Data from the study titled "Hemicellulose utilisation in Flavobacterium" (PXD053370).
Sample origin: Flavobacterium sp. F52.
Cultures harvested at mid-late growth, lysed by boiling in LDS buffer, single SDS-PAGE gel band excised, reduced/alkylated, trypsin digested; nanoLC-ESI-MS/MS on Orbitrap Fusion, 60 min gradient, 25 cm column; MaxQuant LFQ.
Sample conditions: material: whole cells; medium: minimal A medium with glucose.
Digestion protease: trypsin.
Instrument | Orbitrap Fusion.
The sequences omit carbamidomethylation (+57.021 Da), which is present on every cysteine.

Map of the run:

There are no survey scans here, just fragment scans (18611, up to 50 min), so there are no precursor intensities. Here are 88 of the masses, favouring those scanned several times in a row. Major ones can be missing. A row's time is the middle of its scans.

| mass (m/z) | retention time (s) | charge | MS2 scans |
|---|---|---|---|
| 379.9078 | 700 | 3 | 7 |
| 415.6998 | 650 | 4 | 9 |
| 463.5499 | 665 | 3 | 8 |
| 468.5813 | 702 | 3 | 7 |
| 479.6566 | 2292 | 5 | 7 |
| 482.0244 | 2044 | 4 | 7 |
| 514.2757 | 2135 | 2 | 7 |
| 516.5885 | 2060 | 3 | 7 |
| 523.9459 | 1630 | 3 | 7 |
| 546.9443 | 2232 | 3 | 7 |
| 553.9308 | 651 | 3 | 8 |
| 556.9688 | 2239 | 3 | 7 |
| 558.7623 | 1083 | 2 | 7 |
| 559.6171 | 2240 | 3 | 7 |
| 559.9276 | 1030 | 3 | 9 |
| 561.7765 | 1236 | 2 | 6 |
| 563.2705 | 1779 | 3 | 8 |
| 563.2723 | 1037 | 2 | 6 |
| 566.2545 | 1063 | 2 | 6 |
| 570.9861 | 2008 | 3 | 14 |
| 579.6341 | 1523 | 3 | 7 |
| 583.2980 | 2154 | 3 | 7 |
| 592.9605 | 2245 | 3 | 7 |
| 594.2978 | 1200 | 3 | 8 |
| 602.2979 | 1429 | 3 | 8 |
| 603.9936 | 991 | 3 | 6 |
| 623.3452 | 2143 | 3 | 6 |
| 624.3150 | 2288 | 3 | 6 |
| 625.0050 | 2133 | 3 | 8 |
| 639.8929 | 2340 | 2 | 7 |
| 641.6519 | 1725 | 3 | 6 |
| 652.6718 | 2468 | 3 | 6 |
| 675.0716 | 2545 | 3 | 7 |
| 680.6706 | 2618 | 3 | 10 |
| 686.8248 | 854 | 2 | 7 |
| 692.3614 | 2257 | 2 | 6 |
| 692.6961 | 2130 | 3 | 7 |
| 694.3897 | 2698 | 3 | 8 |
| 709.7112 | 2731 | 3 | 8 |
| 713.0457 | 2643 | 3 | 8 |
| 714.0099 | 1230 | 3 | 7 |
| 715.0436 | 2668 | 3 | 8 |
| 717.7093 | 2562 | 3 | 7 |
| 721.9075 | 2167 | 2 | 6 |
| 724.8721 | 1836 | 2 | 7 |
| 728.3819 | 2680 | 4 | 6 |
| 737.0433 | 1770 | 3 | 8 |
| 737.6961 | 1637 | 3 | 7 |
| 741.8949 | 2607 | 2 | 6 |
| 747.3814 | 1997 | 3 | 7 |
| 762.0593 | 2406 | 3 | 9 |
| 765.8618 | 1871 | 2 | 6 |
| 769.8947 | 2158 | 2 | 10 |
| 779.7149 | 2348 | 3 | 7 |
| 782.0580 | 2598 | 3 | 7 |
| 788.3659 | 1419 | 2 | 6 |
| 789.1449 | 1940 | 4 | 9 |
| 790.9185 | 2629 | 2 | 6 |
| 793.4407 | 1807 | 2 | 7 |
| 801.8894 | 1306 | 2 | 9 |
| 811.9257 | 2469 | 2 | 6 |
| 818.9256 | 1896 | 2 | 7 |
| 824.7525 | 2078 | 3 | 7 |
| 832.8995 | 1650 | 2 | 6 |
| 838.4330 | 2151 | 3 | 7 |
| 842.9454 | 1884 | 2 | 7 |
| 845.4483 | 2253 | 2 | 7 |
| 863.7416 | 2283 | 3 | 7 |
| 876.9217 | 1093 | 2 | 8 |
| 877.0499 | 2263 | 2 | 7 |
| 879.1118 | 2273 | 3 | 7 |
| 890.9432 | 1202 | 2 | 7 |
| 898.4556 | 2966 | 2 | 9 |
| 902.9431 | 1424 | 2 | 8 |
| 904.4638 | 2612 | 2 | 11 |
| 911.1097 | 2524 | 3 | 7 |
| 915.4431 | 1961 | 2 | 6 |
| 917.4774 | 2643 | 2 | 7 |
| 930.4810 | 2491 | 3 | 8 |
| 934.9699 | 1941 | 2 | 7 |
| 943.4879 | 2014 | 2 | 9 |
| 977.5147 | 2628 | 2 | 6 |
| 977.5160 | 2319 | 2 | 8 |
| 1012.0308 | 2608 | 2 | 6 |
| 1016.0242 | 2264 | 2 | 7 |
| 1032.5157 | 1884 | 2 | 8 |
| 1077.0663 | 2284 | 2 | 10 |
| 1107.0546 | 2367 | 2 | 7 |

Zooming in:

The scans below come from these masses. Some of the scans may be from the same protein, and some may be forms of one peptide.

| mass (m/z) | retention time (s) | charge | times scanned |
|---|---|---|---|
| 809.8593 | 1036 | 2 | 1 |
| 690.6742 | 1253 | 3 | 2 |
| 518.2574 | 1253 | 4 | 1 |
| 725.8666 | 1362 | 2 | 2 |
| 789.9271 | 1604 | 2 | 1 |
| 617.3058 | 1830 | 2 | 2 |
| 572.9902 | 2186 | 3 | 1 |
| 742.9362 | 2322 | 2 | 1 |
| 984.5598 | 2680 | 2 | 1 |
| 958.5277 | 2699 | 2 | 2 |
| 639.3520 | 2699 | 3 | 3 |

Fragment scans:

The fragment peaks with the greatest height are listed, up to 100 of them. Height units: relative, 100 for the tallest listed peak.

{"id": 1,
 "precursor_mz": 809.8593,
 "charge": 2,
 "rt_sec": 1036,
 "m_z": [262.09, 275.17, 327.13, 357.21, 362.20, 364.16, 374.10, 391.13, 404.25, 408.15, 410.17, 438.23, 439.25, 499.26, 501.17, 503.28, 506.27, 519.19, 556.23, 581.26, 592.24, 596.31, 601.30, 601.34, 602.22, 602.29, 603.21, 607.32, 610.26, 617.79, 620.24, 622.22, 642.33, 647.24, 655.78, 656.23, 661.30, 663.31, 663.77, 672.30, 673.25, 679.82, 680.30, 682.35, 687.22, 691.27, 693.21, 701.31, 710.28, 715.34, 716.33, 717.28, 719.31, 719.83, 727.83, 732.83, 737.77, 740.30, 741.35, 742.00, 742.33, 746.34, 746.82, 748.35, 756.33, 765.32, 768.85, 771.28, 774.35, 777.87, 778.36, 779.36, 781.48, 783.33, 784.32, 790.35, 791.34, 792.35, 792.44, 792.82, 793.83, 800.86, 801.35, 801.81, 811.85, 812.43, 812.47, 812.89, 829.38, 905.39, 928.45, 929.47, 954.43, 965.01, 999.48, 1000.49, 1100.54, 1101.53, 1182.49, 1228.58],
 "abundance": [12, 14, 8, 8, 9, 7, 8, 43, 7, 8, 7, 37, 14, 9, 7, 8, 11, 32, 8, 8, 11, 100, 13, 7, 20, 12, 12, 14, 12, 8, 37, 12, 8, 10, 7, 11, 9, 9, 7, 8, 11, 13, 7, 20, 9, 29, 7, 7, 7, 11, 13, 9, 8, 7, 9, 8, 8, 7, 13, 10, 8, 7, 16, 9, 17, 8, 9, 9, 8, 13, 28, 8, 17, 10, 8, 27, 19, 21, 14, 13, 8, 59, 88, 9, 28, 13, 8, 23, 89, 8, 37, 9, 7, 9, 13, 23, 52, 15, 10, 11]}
Best hit: M(ox)NEQTAVNNYYQK
Estimated probability: 99%
Peak identities: b2 262.09, y2 275.17, b3-CH4SO 327.13, b3-NH3 374.10, b3 391.13, y3 438.23, b4-H2O 501.17, b4 519.19, b5-CH4SO 556.23, a5 592.24, y4 601.30, b5-H2O 602.22, b5-NH3 603.21, b5 620.24, b6-H2O 673.25, b6 691.27, y5 715.34, y12-NH3 2+ 727.83, p-CH4SO 2+ 777.87, b7 790.35, p-H2O 2+ 800.86, p-NH3 2+ 801.35, y6 829.38, y7 928.45, b9-CH4SO 954.43, y8 999.48, y9 1100.54, y10 1228.58

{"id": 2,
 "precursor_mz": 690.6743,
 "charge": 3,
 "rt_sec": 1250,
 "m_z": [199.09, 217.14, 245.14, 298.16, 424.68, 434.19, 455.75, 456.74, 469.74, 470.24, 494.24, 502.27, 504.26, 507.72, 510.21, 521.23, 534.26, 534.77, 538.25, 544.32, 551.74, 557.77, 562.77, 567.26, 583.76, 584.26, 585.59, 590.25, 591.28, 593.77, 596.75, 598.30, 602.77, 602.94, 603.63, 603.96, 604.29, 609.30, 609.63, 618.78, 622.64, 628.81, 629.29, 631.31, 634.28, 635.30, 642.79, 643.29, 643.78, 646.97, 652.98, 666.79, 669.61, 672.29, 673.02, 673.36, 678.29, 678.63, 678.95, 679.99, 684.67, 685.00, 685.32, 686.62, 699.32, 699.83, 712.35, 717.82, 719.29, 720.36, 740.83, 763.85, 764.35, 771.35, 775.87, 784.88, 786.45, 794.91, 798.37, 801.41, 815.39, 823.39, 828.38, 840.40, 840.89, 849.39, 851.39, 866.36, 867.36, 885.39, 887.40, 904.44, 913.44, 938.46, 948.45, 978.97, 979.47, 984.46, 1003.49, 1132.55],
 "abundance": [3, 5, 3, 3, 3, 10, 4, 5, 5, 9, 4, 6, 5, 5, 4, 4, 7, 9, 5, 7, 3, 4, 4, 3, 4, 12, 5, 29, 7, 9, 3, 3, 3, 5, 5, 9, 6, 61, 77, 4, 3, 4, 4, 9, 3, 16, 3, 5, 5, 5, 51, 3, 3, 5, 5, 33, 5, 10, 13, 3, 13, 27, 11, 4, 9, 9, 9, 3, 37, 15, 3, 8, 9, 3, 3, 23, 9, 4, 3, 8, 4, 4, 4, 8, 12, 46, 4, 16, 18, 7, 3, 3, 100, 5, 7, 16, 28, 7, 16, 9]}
Best hit: IMKEEGIHEGCIEQIQR
Estimated probability: 99%
Peak identities: a2 217.14, b2 245.14, b8 2+ 469.74, b4 502.27, b9 2+ 534.26, y4 544.32, y9-H2O 2+ 557.77, b10 2+ 562.77, y15 3+ 609.30, y15 3+ isotope 609.63, b5 631.31, b11-NH3 2+ 634.28, y10 2+ 635.30, b11 2+ 642.79, b11 2+ isotope 643.29, y16 3+ 652.98, y5 673.36, p-H2O 3+ 684.67, p-NH3 3+ 685.00, b12 2+ 699.32, y12 2+ 720.36, b13 2+ 763.85, b13 2+ isotope 764.35, y13-H2O 2+ 775.87, y13 2+ 784.88, y6 786.45, b7 801.41, y14-H2O 2+ 840.40, y14-NH3 2+ 840.89, y14 2+ 849.39, y15-H2O 2+ 904.44, y15 2+ 913.44, b8 938.46, b16 2+ 948.45, y16 2+ 978.97, y16 2+ isotope 979.47, y8 1003.49, y9 1132.55
Likely also present: IDRYYSSESTFEGDNER, 3+, precursor 689.97. Ions: y5 590.25, y6 719.29, b6 798.37, y7 866.36

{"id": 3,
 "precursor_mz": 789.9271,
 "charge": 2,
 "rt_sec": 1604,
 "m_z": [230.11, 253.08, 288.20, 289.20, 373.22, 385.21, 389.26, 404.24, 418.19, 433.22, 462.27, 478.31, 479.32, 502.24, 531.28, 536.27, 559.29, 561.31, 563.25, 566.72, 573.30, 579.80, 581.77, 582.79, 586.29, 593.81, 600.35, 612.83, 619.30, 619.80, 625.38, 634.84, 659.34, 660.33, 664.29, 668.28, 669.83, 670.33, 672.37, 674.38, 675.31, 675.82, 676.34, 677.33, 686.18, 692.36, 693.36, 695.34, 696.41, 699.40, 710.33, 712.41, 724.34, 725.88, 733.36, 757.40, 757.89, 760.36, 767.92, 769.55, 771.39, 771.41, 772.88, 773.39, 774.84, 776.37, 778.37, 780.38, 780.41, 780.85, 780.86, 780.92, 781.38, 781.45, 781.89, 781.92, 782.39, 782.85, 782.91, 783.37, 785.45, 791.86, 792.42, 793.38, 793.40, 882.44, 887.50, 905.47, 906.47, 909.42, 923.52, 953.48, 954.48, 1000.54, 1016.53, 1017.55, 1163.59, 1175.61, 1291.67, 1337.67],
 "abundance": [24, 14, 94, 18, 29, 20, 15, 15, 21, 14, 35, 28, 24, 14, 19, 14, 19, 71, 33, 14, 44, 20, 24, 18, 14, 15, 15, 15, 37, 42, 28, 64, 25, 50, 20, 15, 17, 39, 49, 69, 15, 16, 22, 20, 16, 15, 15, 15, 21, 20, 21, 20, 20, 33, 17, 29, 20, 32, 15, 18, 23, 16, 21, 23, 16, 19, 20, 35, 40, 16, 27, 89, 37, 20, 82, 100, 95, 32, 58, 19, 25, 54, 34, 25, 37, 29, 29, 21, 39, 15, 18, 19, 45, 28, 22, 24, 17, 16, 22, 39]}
Best hit: KLYGTENVIASDIR
Estimated probability: 99%
Peak identities: y2 288.20, y3-H2O 385.21, b4 462.27, y10 2+ 559.29, y5 561.31, b11-H2O 2+ 579.80, y12-H2O 2+ 660.33, y6 674.38, b6 692.36, y13 2+ 725.88, p-H2O 2+ 780.92, y8 887.50, b8 905.47, b9-H2O 1000.54, y9 1016.53, b12 1291.67, y12 1337.67

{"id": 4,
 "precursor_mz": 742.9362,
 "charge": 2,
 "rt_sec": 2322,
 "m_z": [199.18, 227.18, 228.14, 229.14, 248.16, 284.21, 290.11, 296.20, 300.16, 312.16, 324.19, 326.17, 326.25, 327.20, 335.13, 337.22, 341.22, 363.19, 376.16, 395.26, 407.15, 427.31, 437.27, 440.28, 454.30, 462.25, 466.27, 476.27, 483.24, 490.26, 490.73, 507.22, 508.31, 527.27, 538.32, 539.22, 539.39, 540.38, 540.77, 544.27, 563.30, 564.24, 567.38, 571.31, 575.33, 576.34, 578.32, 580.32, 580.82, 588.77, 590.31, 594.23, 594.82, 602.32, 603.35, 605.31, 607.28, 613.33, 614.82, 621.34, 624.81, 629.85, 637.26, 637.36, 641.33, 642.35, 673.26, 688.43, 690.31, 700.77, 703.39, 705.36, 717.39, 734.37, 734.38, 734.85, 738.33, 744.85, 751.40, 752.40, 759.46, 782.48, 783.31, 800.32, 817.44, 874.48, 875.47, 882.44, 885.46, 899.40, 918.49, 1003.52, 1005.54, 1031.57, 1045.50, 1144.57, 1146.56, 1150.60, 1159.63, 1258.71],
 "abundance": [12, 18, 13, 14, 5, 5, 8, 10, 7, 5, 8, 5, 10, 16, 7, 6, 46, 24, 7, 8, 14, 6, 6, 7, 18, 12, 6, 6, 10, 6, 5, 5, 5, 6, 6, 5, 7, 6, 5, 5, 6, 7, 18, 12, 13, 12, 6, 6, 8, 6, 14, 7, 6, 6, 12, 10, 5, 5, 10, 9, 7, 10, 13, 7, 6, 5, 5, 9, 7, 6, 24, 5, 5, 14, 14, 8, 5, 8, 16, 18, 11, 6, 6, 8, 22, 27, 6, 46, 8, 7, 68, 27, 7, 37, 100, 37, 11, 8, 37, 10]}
Best hit: ILVQITNLQSIDK
Estimated probability: 99%
Peak identities: a2 199.18, b2 227.18, b3 326.25, int(LVQ) 341.22, b4-NH3 437.27, b4 454.30, y4 462.25, a5 539.39, b5 567.38, y10-H2O 2+ 571.31, y10 2+ 580.32, y10 2+ isotope 580.82, y5 590.31, y11-NH3 2+ 621.34, y11 2+ 629.85, y6 703.39, b7 782.48, y7 817.44, y8 918.49, y9 1031.57, y10 1159.63, y11 1258.71
Likely also present: GYNFEDAIVISEK, 2+, precursor 742.87. Ions: b3 335.13, y3 363.19, y4 476.27, y7 759.46, y8 874.48, y9 1003.52, y10 1150.60

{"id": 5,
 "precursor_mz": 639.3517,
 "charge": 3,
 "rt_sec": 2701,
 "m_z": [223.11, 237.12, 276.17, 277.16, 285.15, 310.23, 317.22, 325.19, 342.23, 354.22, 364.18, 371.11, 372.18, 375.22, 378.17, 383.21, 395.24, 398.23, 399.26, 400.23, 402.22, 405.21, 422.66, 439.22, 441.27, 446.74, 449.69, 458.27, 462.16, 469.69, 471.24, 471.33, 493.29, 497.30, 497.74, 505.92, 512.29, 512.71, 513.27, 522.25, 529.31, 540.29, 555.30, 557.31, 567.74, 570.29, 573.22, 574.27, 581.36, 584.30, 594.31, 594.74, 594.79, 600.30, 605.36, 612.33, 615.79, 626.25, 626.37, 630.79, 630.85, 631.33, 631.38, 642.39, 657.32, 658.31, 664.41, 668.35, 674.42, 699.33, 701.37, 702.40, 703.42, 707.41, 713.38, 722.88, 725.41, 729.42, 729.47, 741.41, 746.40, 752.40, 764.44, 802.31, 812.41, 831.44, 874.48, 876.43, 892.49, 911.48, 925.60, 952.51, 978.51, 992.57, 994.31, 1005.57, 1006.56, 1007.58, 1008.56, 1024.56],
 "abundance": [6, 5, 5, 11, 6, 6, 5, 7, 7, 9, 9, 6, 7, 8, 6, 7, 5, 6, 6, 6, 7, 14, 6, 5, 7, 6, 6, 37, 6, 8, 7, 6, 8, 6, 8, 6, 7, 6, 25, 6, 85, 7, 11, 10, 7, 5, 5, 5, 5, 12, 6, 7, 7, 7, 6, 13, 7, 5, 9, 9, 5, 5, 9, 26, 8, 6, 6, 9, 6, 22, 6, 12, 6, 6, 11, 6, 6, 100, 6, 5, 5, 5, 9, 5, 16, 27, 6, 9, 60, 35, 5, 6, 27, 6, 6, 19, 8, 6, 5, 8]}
Best hit: ADLGQVDLVIYSLASPVR
Estimated probability: 99%
Peak identities: int(IYS) 364.18, int(DLVI) 441.27, y8 2+ 446.74, y4 458.27, y5-NH3 512.29, y5 529.31, b6 584.30, y6 642.39, b7 699.33, y13-H2O 2+ 707.41, y7 729.42, b8 812.41, y8-H2O 874.48, y8 892.49, b9 911.48, y9 1005.57, b10-H2O 1006.56, b10 1024.56

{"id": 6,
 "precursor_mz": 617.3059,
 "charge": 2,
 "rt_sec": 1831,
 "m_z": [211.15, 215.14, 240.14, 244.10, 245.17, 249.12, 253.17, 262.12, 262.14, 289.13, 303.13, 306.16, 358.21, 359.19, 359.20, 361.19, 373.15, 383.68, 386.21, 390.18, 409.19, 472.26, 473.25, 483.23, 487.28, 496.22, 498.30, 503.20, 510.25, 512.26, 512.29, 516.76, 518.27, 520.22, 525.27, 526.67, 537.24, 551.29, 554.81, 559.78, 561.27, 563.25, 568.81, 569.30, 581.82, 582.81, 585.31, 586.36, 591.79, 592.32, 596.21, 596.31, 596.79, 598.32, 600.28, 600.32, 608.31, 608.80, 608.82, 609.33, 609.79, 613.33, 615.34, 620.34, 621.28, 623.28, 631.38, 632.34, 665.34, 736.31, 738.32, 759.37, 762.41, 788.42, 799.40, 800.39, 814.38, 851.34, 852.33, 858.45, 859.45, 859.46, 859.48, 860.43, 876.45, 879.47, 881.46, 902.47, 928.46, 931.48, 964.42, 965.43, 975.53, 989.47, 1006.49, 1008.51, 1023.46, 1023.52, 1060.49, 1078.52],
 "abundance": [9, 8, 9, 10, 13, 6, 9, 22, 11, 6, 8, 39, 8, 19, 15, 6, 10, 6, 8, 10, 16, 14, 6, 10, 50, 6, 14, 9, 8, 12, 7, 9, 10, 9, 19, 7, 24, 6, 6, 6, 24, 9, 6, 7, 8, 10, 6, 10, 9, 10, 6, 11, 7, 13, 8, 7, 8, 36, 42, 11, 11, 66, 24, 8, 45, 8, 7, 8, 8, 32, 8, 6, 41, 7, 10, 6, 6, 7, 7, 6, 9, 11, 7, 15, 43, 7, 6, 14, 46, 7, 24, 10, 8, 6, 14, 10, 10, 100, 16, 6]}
Best hit: IRIDDWEMR
Estimated probability: 99%
Peak identities: b2-NH3 253.17, y2-NH3 289.13, y2 306.16, b4 498.30, b5-NH3 596.31, p-H2O 2+ 608.31, p-NH3 2+ 608.80, b5 613.33, y4 621.28, y5 736.31, b6 799.40, y6 851.34, b7 928.46, y7 964.42

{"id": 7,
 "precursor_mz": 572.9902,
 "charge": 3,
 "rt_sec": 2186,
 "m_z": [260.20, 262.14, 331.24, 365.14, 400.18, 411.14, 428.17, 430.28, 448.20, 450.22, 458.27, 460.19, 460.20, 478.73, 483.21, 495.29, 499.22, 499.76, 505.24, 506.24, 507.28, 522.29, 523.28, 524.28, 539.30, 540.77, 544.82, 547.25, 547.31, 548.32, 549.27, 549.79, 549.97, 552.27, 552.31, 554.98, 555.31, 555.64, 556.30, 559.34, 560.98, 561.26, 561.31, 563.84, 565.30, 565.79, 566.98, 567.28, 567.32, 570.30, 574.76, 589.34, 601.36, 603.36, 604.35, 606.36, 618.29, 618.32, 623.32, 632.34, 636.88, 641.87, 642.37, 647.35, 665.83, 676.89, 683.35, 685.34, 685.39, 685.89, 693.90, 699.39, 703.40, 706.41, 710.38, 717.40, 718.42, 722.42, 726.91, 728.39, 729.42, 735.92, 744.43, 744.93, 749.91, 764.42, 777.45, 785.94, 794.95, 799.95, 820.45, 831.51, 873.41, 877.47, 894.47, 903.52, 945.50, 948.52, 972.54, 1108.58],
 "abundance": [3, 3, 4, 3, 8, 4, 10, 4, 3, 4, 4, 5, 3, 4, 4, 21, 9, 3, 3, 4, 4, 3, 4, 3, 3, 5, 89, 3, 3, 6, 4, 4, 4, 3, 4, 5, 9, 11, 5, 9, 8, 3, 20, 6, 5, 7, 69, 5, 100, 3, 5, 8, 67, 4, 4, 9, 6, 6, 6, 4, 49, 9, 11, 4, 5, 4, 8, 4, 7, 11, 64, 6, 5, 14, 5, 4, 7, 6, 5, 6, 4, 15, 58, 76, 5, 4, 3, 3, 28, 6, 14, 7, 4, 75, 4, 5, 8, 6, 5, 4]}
Best hit: QTTNAIVMIRPVAFR
Estimated probability: 99%
Peak identities: b4-NH3 428.17, y8 2+ 495.29, b5-NH3 499.22, y9 2+ 544.82, b10-NH3 2+ 556.30, p-H2O 3+ 566.98, p-NH3 3+ 567.32, y5 589.34, y10 2+ 601.36, y11 2+ 636.88, y12-NH3 2+ 685.39, y12-NH3 2+ isotope 685.89, y12 2+ 693.90, b7-H2O 710.38, b7 728.39, y13-NH3 2+ 735.92, y13 2+ 744.43, y13 2+ isotope 744.93, y14-H2O 2+ 785.94, y14 2+ 794.95, y8-NH3 972.54

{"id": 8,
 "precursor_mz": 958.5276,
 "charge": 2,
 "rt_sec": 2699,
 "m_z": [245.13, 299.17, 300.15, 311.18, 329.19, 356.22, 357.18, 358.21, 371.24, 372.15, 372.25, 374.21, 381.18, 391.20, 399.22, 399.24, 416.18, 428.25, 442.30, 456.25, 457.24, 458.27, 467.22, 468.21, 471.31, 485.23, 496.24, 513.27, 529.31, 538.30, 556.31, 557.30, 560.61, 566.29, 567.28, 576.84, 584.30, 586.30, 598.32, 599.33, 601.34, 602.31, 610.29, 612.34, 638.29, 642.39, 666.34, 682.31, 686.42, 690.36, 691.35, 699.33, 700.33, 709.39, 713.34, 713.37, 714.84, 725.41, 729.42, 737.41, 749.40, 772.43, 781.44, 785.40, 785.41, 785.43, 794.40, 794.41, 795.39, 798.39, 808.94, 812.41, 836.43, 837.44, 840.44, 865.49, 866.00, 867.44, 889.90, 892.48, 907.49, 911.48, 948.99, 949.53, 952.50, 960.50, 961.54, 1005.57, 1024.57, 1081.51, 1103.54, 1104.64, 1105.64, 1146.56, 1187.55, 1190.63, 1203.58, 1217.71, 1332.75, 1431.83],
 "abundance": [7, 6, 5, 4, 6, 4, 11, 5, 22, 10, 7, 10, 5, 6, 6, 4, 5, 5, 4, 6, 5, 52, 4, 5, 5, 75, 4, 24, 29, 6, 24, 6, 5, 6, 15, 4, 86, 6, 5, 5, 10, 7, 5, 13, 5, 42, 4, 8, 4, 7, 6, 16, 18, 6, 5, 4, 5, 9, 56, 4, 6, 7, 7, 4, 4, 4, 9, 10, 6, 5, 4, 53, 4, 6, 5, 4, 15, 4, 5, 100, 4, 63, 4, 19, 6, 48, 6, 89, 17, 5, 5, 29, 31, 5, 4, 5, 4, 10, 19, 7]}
Same neutral mass as scan 5, at another charge and at about the same time. Recurring here: that scan's b9, b10, y4, y5, y6, y7, y8 and y9.
Best hit: ADLGQVDLVIYSLASPVR
Estimated probability: 99%
Peak identities: b3 300.15, b4 357.18, y3 371.24, int(QVDL) 456.25, a5 457.24, y4 458.27, b5-H2O 467.22, b5-NH3 468.21, b5 485.23, y5 529.31, a6 556.31, b6-H2O 566.29, b6-NH3 567.28, b6 584.30, y6 642.39, b7-NH3 682.31, b7 699.33, y7 729.42, b8-H2O 794.40, b8-NH3 795.39, y15 2+ 808.94, b8 812.41, y16 2+ 865.49, y8 892.48, b9 911.48, p-H2O 2+ 949.53, y9 1005.57, b10 1024.57, y10 1104.64, y10 isotope 1105.64, y11 1217.71, y12 1332.75, y13 1431.83

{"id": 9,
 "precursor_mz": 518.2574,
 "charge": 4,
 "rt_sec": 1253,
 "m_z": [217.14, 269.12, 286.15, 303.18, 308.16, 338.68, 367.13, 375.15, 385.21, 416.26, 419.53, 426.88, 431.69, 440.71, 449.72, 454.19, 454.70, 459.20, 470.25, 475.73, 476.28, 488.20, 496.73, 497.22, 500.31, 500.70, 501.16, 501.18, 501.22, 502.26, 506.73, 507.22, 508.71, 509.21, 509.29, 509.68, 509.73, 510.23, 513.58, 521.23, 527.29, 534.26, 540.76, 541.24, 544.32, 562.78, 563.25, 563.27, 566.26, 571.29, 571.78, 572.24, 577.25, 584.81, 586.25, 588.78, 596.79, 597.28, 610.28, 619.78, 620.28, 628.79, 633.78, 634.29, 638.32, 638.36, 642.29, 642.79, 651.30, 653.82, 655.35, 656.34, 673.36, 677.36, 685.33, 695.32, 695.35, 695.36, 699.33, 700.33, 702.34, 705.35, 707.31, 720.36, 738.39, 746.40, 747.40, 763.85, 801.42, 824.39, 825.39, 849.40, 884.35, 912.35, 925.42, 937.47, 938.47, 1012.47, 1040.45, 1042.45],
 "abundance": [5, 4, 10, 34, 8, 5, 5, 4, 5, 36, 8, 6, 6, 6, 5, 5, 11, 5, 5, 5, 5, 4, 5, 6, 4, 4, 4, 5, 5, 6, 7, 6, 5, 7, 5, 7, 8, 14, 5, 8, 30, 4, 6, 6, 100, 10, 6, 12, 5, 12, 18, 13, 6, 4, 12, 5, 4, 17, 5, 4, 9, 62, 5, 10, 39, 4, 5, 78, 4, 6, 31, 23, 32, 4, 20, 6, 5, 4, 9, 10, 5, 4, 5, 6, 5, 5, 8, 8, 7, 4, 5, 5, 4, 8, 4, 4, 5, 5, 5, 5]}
The same neutral mass as scan 2, at another charge and at about the same time. Shared peaks include that scan's b10 2+, b11 2+, b12 2+, b13 2+, y4, y5, y12 2+ and y14 2+.
Best hit: IMKEEGIHEGCIEQIQR
Estimated probability: 99%
Peak identities: a2 217.14, y2-NH3 286.15, y2 303.18, y6-NH3 2+ 385.21, y3 416.26, b4 502.26, y4-NH3 527.29, b9 2+ 534.26, y4 544.32, b10 2+ 562.78, b10 2+ isotope 563.27, b11-H2O 2+ 633.78, b11 2+ 642.79, y5-H2O 655.35, y5-NH3 656.34, y5 673.36, b12 2+ 699.33, y12 2+ 720.36, b13 2+ 763.85, b7 801.42, y14 2+ 849.40, b8 938.47

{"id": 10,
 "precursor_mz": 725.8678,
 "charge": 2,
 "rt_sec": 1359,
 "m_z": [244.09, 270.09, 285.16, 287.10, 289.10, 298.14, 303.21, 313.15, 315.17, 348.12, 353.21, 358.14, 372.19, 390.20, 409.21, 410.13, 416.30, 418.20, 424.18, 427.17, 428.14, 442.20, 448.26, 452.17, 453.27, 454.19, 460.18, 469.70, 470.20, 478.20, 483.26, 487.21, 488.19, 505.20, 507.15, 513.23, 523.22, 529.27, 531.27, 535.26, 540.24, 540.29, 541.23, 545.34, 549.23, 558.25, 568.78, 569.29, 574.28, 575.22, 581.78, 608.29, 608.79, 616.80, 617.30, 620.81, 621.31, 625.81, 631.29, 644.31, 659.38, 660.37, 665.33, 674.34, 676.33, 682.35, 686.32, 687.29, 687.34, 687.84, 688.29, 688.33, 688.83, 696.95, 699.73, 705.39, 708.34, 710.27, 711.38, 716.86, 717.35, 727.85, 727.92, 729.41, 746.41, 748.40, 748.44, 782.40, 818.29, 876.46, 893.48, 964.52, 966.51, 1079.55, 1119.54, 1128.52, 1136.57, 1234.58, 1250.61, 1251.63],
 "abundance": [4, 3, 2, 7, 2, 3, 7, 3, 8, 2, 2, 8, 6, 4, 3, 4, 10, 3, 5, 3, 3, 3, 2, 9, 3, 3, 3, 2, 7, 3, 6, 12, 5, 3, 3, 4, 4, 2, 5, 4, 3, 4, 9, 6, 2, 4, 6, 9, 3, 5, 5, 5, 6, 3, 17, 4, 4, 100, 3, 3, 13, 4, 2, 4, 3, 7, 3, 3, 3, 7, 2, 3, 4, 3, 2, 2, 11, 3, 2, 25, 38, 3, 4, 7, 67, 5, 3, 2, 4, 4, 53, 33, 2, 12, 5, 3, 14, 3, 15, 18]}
Best hit: SINGDAFSNEIKR
Estimated probability: 99%
Peak identities: int(NGD) 287.10, b3-NH3 298.14, y2 303.21, b3 315.17, b4 372.19, y3 416.30, b5 487.21, y9-H2O 2+ 531.27, b6-H2O 540.24, b6-NH3 541.23, y4 545.34, b6 558.25, y10 2+ 568.78, y11-H2O 2+ 616.80, y11-NH3 2+ 617.30, y11 2+ 625.81, y5 659.38, y12 2+ 682.35, b7-NH3 688.29, p-H2O 2+ 716.86, p-NH3 2+ 717.35, y6 746.41, y7-NH3 876.46, y7 893.48, y8 964.52, y9 1079.55, y10-NH3 1119.54, y10 1136.57, y11 1250.61

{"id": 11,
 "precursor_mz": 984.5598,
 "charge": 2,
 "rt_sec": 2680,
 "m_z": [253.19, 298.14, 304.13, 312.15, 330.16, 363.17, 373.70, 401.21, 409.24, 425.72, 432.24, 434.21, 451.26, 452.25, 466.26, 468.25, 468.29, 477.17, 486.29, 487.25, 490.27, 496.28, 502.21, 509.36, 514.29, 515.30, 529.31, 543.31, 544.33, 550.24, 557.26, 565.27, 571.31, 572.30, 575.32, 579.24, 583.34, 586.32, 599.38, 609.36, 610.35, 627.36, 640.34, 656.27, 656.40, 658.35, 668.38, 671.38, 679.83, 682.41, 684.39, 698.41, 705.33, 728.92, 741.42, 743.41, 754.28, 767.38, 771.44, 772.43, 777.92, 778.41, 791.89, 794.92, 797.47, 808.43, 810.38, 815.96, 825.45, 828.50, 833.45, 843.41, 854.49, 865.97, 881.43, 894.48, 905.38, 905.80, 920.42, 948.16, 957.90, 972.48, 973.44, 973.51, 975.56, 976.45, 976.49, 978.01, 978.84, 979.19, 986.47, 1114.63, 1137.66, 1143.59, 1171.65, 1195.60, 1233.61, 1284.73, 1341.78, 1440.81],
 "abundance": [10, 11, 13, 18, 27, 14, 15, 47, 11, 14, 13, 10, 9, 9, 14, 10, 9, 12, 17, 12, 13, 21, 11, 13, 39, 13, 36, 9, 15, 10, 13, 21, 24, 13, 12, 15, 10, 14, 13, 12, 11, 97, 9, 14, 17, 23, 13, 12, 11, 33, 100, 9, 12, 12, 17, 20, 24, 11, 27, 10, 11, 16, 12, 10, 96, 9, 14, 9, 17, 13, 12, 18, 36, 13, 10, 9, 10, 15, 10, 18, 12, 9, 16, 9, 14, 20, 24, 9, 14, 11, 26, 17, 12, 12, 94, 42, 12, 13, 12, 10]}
Best hit: LSEIAIGIGPFVIEPAVSR
Estimated probability: 45%
Other contenders: LSELAIGIGPFVIEPAVSR [45%]
Peak identities for the first candidate: int(EPA) 298.14, b3-H2O 312.15, b5-H2O 496.28, b5 514.29, y5 529.31, y11 2+ 586.32, a6 599.38, b6-H2O 609.36, b6 627.36, y6-H2O 640.34, y6 658.35, y13 2+ 671.38, b7 684.39, y7 771.44, b8 797.47, b9 854.49, p-H2O 2+ 975.56, y10 1114.63, y11 1171.65, y12 1284.73

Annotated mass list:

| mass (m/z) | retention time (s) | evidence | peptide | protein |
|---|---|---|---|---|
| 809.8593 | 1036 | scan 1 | M(ox)NEQTAVNNYYQK | Amidinotransferase (A0ABY0M042) |
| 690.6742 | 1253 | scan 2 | IMKEEGIHEGCIEQIQR | fabV |
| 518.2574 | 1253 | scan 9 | IMKEEGIHEGCIEQIQR | fabV |
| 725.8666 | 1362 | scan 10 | SINGDAFSNEIKR | fabV |
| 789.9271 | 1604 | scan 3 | KLYGTENVIASDIR | - |
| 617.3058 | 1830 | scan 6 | IRIDDWEMR | fabV |
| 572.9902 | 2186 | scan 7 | QTTNAIVMIRPVAFR | Amidinotransferase (A0ABY0M042) |
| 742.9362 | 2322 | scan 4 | ILVQITNLQSIDK | - |
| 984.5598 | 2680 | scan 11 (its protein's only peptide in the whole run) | LSEIAIGIGPFVIEPAVSR (I or L uncertain) | Enoyl-CoA hydratase (A0A246GCH4) (rests on one peptide) |
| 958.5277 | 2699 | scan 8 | ADLGQVDLVIYSLASPVR | fabV |
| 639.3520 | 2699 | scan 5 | ADLGQVDLVIYSLASPVR | fabV |

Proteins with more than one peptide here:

- Scans 1 and 7: 2 peptides of Amidinotransferase (SAMN02927916_3602, A0ABY0M042, Flavobacterium anhuiense). These scans cover residues 3-30 of its 311 residues.
- Scans 2, 5, 6, 8, 9 and 10: 4 peptides of Enoyl-[acyl-carrier-protein] reductase [NADH] (fabV, A0AAC9D6F0, Flavobacterium anhuiense). These scans cover residues 106-118, 126-143, 293-309 and 329-337 of its 396 residues.